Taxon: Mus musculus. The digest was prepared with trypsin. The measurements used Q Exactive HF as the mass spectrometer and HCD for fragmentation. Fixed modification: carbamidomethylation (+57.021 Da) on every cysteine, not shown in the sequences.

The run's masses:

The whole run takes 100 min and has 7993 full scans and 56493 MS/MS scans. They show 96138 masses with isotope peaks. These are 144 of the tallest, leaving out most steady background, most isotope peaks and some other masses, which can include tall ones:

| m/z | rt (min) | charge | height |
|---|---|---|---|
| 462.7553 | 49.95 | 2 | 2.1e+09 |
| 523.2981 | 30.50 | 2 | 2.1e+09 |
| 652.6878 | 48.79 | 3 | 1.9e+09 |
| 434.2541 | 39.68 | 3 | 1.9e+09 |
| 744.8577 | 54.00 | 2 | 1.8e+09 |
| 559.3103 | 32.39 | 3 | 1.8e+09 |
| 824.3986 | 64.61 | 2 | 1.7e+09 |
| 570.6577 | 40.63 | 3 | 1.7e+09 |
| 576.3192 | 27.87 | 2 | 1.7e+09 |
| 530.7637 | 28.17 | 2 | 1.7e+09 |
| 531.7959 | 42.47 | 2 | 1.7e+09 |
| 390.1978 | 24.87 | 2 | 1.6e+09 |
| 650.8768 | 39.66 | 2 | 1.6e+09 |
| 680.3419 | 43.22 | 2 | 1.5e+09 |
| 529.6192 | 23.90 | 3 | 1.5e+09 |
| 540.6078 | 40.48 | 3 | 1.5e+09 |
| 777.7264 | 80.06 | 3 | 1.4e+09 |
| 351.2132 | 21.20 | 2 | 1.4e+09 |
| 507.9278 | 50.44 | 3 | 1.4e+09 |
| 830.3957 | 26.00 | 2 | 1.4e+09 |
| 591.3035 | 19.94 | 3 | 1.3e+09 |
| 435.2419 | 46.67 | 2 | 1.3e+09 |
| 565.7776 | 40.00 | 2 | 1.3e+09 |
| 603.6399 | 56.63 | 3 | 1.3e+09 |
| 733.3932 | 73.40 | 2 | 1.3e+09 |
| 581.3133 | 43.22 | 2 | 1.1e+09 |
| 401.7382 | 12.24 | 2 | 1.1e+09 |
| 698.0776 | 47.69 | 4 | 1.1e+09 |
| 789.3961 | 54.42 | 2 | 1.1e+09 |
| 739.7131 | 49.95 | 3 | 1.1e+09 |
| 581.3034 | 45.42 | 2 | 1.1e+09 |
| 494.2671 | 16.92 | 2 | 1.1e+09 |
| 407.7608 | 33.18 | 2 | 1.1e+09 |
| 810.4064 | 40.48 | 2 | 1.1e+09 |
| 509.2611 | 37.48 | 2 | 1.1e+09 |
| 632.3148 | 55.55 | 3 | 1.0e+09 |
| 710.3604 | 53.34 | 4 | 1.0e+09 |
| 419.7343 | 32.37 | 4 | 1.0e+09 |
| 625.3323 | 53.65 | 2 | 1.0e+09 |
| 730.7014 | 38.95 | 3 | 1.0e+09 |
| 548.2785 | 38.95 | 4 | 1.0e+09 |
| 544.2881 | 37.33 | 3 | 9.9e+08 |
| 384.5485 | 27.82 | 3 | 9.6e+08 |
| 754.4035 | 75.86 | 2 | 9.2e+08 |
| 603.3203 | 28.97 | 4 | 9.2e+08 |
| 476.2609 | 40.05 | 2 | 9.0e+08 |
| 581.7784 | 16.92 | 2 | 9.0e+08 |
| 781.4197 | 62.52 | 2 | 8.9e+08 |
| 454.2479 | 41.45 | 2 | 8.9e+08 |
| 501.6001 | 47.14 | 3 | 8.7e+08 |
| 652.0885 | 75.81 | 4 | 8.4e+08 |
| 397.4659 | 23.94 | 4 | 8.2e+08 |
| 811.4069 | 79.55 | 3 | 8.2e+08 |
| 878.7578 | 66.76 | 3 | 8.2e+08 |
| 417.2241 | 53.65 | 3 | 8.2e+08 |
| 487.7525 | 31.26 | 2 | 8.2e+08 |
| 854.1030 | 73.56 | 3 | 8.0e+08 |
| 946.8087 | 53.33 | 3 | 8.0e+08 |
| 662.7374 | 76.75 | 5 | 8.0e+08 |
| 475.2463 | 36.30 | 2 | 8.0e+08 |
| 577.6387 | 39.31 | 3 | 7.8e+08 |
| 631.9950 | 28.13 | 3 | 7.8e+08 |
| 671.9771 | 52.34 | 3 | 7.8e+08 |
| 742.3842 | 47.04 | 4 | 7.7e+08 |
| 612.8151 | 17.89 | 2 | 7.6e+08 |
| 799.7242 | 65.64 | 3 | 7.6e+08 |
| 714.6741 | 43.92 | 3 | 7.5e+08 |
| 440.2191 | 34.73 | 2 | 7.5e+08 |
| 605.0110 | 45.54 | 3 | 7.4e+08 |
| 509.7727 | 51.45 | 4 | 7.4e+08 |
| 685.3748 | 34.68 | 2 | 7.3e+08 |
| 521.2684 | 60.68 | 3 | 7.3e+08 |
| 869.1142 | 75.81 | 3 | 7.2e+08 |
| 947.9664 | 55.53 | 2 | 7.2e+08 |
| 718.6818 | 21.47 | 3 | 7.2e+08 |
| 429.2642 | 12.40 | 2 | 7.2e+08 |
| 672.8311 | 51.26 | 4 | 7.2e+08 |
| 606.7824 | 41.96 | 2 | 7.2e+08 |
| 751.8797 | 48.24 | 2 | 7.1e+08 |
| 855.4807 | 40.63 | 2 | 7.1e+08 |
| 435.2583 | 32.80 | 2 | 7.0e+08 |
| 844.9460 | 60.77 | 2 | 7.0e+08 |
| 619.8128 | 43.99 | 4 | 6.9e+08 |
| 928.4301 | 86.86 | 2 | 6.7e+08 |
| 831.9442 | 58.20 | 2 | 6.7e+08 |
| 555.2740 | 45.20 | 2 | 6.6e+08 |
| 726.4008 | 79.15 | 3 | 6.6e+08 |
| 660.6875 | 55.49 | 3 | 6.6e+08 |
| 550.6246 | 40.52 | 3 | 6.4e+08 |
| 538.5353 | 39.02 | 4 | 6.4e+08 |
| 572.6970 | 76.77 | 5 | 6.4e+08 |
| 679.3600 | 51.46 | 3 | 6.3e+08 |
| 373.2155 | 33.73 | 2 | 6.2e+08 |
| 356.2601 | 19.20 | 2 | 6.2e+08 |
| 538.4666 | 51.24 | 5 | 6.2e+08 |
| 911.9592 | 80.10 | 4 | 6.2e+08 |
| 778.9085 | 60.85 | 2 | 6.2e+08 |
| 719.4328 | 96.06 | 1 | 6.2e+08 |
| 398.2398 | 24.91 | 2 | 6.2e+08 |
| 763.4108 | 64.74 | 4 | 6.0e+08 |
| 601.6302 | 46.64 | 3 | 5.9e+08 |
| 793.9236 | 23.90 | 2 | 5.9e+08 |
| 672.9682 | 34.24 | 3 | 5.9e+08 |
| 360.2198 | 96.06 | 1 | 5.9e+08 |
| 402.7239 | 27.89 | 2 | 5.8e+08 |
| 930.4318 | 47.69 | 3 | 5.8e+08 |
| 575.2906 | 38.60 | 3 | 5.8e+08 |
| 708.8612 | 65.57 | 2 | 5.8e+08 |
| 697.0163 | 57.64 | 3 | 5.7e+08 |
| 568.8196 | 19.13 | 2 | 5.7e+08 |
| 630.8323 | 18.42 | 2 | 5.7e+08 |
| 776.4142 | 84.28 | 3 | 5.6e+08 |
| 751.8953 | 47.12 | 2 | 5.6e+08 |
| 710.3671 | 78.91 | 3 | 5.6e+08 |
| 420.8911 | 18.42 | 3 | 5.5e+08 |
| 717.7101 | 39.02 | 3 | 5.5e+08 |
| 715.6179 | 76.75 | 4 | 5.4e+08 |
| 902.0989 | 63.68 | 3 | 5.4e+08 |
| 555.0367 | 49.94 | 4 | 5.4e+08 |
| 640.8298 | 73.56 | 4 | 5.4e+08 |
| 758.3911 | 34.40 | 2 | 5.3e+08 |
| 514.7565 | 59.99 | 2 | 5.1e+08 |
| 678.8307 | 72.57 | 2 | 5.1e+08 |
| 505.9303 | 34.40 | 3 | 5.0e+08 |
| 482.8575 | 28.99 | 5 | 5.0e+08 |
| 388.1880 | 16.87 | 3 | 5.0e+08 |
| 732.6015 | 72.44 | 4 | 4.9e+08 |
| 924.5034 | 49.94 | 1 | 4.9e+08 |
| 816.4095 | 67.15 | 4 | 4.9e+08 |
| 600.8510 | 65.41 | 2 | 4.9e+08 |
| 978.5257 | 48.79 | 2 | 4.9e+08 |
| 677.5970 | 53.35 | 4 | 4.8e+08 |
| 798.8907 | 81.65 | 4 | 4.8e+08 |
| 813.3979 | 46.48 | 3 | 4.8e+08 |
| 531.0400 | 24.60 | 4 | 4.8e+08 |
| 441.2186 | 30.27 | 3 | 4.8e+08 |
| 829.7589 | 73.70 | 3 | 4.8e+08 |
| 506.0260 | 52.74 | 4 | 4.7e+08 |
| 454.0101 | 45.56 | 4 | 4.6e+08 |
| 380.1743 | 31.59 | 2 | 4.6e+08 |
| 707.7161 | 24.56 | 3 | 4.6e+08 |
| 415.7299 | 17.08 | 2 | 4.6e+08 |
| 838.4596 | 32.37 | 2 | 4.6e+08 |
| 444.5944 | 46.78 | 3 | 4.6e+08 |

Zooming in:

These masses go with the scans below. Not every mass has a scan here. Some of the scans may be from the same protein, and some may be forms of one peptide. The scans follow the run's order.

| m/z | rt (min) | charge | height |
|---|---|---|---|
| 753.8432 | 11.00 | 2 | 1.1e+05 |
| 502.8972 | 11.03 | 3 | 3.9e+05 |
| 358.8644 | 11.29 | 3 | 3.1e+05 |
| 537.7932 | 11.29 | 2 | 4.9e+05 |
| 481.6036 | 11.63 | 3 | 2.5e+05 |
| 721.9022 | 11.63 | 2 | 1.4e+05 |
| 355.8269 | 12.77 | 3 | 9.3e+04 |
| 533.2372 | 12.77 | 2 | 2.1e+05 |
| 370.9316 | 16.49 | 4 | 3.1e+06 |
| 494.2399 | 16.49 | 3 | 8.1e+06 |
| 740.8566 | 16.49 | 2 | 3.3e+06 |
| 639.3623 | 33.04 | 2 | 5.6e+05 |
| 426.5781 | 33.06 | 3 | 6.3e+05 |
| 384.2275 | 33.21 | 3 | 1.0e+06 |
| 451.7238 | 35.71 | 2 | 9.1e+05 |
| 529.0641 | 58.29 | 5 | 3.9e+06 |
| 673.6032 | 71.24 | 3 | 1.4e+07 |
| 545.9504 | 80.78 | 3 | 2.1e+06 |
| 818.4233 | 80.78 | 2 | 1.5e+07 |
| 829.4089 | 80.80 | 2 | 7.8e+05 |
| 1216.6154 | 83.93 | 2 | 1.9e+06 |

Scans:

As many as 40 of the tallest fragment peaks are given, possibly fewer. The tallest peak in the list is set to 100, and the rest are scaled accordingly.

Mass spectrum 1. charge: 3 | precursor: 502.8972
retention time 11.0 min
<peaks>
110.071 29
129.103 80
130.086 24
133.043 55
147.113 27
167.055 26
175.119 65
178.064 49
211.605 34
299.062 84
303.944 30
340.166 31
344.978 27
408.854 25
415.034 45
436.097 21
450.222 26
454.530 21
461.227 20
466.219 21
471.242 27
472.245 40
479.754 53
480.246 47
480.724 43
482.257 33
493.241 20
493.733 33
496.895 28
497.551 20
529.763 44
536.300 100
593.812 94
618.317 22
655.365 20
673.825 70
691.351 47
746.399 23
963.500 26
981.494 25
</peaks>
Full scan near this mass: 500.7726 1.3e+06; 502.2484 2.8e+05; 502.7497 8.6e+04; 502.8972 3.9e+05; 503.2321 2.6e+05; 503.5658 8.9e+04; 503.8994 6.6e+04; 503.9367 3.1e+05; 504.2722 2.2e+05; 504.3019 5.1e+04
Matched peaks:
y_1+ 147.113
y_5+ 618.317
y_8++ 479.754
y_9++ 536.300
y_10++ 593.812
y_11++ 673.825
b_3+ 436.097
y_1-H2O+ 129.103
y_1-NH3+ 130.086
y_8-NH3++ 471.242
a_1+ 133.043
precursor-H2O+++ 496.895
Peptide call: CCDIPSRRDEAK (0.99)

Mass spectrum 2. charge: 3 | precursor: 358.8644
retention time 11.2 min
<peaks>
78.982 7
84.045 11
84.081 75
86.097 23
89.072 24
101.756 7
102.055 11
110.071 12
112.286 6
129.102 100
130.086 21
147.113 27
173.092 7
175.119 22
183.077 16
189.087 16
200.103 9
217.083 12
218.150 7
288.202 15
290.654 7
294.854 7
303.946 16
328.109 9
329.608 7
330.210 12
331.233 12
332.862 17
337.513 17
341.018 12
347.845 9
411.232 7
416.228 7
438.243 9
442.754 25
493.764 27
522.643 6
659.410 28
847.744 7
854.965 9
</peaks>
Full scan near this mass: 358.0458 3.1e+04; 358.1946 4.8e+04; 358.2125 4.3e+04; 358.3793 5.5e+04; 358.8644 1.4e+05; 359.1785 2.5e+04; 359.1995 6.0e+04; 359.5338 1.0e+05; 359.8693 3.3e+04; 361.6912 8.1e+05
Matched peaks:
y_1+ 147.113
y_2+ 218.150
y_3+ 331.233
y_6+ 659.410
y_6++ 330.210
y_8++ 438.243
b_2+ 200.103
y_1-H2O+ 129.102
y_1-NH3+ 130.086
y_9-NH3++ 493.764
b_2-NH3+ 183.077
imm. E-H2O 84.045
imm. K-NH3 84.081
imm. L/I 86.097
imm. E 102.055
Peptide call: AQSEAEKLAK (0.99)

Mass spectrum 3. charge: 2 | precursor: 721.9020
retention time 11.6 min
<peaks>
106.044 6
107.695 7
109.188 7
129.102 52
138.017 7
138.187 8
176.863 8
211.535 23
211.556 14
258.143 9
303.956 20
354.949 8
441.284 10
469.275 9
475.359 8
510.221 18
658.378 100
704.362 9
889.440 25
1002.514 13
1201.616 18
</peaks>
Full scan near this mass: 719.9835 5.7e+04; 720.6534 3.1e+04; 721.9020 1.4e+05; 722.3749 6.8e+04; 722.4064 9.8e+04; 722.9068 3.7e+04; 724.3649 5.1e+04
Matched peaks:
y_6+ 704.362
y_8+ 889.440
y_9+ 1002.514
y_11+ 1201.616
b_4+ 441.284
y_1-H2O+ 129.102
y_2-NH3+ 258.143
Peptide call: LKAQLGQDEGKQK (0.90)

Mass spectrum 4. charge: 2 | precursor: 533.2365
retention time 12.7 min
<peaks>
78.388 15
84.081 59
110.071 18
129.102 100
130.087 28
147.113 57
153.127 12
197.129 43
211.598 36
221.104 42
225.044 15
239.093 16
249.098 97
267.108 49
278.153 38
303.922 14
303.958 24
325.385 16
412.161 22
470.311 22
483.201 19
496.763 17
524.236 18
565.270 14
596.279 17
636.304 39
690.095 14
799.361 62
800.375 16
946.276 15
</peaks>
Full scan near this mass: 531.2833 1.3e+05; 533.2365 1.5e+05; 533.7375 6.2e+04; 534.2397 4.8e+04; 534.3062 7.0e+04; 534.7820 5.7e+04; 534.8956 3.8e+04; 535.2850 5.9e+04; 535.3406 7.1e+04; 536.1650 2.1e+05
Matched peaks:
y_1+ 147.113
y_5+ 636.304
y_6+ 799.361
b_2+ 267.108
y_1-H2O+ 129.102
y_1-NH3+ 130.087
b_2-H2O+ 249.098
b_3-H2O+ 412.161
precursor-H2O++ 524.236
imm. K-NH3 84.081
imm. H 110.071
Peptide call: EHYITDCK (0.90)

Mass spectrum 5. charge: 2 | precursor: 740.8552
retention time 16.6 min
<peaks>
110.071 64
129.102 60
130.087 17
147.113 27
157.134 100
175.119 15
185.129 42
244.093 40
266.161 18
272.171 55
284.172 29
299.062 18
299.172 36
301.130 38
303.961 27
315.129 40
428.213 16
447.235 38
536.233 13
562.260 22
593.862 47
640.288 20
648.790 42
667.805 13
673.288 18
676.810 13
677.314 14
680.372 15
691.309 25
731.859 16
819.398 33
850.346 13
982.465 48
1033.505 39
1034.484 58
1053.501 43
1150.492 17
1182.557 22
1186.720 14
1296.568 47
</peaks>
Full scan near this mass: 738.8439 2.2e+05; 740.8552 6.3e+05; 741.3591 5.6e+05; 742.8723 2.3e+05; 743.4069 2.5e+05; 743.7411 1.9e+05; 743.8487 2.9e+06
Matched peaks:
y_1+ 147.113
y_2+ 284.172
y_3+ 447.235
y_4+ 562.260
y_5+ 691.309
y_6+ 819.398
y_7+ 982.465
y_8+ 1053.501
y_9+ 1182.557
y_10+ 1296.568
y_10++ 648.790
b_2+ 185.129
b_3+ 299.172
b_4+ 428.213
b_9+ 1034.484
b_11++ 667.805
y_1-H2O+ 129.102
y_1-NH3+ 130.087
y_2-H2O+ 266.161
y_5-H2O+ 673.288
y_10-NH3++ 640.288
a_2+ 157.134
precursor-H2O++ 731.859
int. NE 244.093
int. YH 301.130
int. NEA 315.129
int. YKED 536.233
imm. H 110.071
Peptide call: AINEAYKEDYHK (0.99)

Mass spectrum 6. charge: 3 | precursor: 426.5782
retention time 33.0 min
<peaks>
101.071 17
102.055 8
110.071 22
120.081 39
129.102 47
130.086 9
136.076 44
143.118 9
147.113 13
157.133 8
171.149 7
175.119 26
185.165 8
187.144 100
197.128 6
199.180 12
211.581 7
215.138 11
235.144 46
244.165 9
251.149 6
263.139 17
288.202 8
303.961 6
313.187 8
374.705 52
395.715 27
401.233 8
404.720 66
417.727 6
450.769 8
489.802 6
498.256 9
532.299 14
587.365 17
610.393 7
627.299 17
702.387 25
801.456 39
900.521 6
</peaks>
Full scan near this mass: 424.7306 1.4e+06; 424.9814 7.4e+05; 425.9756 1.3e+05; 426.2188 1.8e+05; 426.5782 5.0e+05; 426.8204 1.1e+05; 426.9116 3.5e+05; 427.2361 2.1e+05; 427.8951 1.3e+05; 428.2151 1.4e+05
Matched peaks:
y_1+ 147.113
y_5+ 587.365
y_6+ 702.387
y_7+ 801.456
y_7++ 401.233
y_8+ 900.521
y_8++ 450.769
y_9++ 532.299
b_2+ 215.138
y_1-H2O+ 129.102
y_1-NH3+ 130.086
b_2-H2O+ 197.128
a_2+ 187.144
imm. Y 136.076
Peptide call: TIYVVDNGLRK (0.99)

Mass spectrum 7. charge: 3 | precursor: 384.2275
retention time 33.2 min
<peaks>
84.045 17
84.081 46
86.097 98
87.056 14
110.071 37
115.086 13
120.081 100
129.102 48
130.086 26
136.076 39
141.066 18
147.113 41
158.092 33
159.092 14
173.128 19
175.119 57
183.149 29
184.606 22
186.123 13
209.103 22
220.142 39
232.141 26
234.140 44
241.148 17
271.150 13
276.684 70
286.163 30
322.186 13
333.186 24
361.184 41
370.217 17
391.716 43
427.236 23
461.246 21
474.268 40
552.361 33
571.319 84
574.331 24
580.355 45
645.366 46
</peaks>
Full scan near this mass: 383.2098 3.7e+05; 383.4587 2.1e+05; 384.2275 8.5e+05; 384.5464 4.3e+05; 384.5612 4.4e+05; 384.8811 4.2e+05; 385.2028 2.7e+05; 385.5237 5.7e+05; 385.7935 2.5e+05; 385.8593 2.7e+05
Matched peaks:
y_1+ 175.119
y_2+ 232.141
y_3+ 361.184
y_4+ 474.268
y_5+ 571.319
y_5++ 286.163
b_3+ 271.150
b_4+ 370.217
b_5++ 234.140
b_6+ 580.355
y_1-NH3+ 158.092
a_2+ 87.056
a_6+ 552.361
imm. E-H2O 84.045
imm. L/I 86.097
Peptide call: GGRVPLPIEGR (0.99)
Looks chimeric with: NALAHALQSAR (3+, m/z 384.55): y_3+ 333.186, y_4+ 461.246, y_5+ 574.331, y_6+ 645.366

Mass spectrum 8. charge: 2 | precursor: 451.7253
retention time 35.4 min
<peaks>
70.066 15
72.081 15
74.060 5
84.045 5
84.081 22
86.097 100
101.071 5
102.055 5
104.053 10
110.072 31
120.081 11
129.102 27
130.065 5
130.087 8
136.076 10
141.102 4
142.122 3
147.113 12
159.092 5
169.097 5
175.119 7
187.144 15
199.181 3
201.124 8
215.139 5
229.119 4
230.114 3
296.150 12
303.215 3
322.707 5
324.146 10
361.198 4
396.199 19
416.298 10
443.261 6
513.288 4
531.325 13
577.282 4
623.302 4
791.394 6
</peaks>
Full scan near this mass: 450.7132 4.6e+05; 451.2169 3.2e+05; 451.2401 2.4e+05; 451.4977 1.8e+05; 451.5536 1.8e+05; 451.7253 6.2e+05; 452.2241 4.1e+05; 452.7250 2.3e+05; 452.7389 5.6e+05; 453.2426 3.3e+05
Matched peaks:
y_1+ 147.113
y_4+ 577.282
b_2+ 229.119
y_1-H2O+ 129.102
y_1-NH3+ 130.087
a_2+ 201.124
imm. P 70.066
imm. K-NH3 84.081
imm. L/I 86.097
imm. M 104.053
imm. W 159.092
Peptide call: DLPPWM[Oxidation]K (0.90)

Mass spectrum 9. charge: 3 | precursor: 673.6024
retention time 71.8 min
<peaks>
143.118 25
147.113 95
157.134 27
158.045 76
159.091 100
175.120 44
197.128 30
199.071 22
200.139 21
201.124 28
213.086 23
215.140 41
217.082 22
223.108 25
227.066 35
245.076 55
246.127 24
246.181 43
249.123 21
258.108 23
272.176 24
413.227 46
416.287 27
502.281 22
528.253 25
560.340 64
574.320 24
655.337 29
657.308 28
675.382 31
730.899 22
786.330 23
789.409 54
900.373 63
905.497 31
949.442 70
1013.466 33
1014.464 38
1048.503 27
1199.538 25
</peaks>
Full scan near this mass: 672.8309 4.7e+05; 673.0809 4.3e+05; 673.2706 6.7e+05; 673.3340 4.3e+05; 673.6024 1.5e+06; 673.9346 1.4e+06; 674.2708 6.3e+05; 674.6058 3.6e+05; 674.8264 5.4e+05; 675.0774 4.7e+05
Matched peaks: -
Peptide call: no confident match

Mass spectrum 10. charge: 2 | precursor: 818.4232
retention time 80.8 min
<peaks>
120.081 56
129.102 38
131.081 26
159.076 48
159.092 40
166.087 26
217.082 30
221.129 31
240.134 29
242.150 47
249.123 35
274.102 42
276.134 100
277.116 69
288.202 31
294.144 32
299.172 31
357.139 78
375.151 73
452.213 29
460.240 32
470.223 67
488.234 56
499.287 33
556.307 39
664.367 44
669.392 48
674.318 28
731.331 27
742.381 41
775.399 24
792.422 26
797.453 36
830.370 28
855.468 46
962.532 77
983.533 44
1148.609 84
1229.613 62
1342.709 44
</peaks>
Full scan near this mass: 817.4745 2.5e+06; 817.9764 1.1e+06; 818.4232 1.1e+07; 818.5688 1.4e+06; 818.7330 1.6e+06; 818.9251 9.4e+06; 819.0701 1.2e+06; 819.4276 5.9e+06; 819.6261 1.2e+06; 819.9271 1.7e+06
Matched peaks:
y_1+ 166.087
y_2+ 294.144
y_5+ 664.367
y_6+ 792.422
y_8+ 962.532
y_9+ 1148.609
b_2+ 159.076
b_3+ 274.102
b_4+ 375.151
b_5+ 488.234
b_6+ 674.318
b_7+ 731.331
b_11+ 1229.613
b_12+ 1342.709
y_2-H2O+ 276.134
y_2-NH3+ 277.116
y_6-NH3+ 775.399
b_4-H2O+ 357.139
b_5-H2O+ 470.223
a_2+ 131.081
a_5+ 460.240
int. DT 217.082
int. IQ 242.150
int. GIQ 299.172
int. IQKE 499.287
imm. F 120.081
imm. W 159.092
Peptide call: SADTLWGIQKELQF (0.99)

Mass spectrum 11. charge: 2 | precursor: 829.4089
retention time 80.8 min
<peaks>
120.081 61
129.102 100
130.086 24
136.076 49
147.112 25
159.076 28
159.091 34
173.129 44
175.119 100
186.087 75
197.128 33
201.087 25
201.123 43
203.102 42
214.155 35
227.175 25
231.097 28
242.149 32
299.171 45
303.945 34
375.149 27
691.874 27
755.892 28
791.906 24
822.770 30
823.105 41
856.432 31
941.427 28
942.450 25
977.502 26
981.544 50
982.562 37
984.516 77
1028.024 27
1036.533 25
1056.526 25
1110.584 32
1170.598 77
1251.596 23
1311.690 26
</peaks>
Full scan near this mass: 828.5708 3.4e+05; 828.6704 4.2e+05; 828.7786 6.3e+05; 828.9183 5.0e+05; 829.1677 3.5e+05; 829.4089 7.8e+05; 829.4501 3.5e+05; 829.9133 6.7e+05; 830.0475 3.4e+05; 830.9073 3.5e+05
Matched peaks:
y_8+ 984.516
y_9+ 1170.598
b_2+ 159.076
b_4+ 375.149
b_11+ 1251.596
int. GIQ 299.171
imm. F 120.081
imm. W 159.091
Peptide call: SADTLWGIQKELQF + a sodium ion in place of a proton (+21.982 Da) (site open) (0.40); alternatively other (0.60)

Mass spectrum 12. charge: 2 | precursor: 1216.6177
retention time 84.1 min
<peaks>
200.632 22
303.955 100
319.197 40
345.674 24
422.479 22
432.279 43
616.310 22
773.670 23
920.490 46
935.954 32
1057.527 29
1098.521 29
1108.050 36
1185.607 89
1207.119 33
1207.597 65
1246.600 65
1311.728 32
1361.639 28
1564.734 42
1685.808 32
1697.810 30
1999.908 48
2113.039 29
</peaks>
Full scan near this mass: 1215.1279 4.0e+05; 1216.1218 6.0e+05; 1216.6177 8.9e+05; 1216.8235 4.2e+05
Matched peaks: -
Peptide call: unassigned

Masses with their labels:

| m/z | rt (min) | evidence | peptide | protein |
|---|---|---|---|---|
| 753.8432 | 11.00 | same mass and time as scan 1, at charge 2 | CCDIPSRRDEAK | Col12a1 |
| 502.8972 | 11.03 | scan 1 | CCDIPSRRDEAK | Col12a1 |
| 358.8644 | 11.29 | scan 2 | AQSEAEKLAK | Msn |
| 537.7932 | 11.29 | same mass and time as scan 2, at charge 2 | AQSEAEKLAK | Msn |
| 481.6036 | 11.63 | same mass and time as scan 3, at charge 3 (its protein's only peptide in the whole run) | LKAQLGQDEGKQK | Hars1 (rests on one peptide) |
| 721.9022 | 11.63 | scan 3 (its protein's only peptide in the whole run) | LKAQLGQDEGKQK | Hars1 (rests on one peptide) |
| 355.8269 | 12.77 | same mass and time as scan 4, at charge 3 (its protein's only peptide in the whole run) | EHYITDCK | ODAD3 (rests on one peptide) |
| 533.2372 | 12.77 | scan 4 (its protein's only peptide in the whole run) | EHYITDCK | ODAD3 (rests on one peptide) |
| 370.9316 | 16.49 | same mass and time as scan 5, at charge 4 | AINEAYKEDYHK | Anxa6 |
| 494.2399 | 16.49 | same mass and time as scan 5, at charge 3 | AINEAYKEDYHK | Anxa6 |
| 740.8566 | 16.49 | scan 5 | AINEAYKEDYHK | Anxa6 |
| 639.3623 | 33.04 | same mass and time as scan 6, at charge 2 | TIYVVDNGLRK | Unc45b |
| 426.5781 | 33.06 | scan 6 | TIYVVDNGLRK | Unc45b |
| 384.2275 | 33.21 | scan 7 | GGRVPLPIEGR | Sgca |
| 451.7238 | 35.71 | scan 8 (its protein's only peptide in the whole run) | DLPPWM[Oxidation]K | Prkdc (rests on one peptide) |
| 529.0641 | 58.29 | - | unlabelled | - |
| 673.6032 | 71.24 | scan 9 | unlabelled | - |
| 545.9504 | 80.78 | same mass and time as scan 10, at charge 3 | SADTLWGIQKELQF | Ldha |
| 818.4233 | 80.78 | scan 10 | SADTLWGIQKELQF | Ldha |
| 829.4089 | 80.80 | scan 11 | SADTLWGIQKELQF + a sodium ion in place of a proton (+21.982 Da) (site open) (only a guess) | Ldha, if the peptide is right |
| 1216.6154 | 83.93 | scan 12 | unlabelled | - |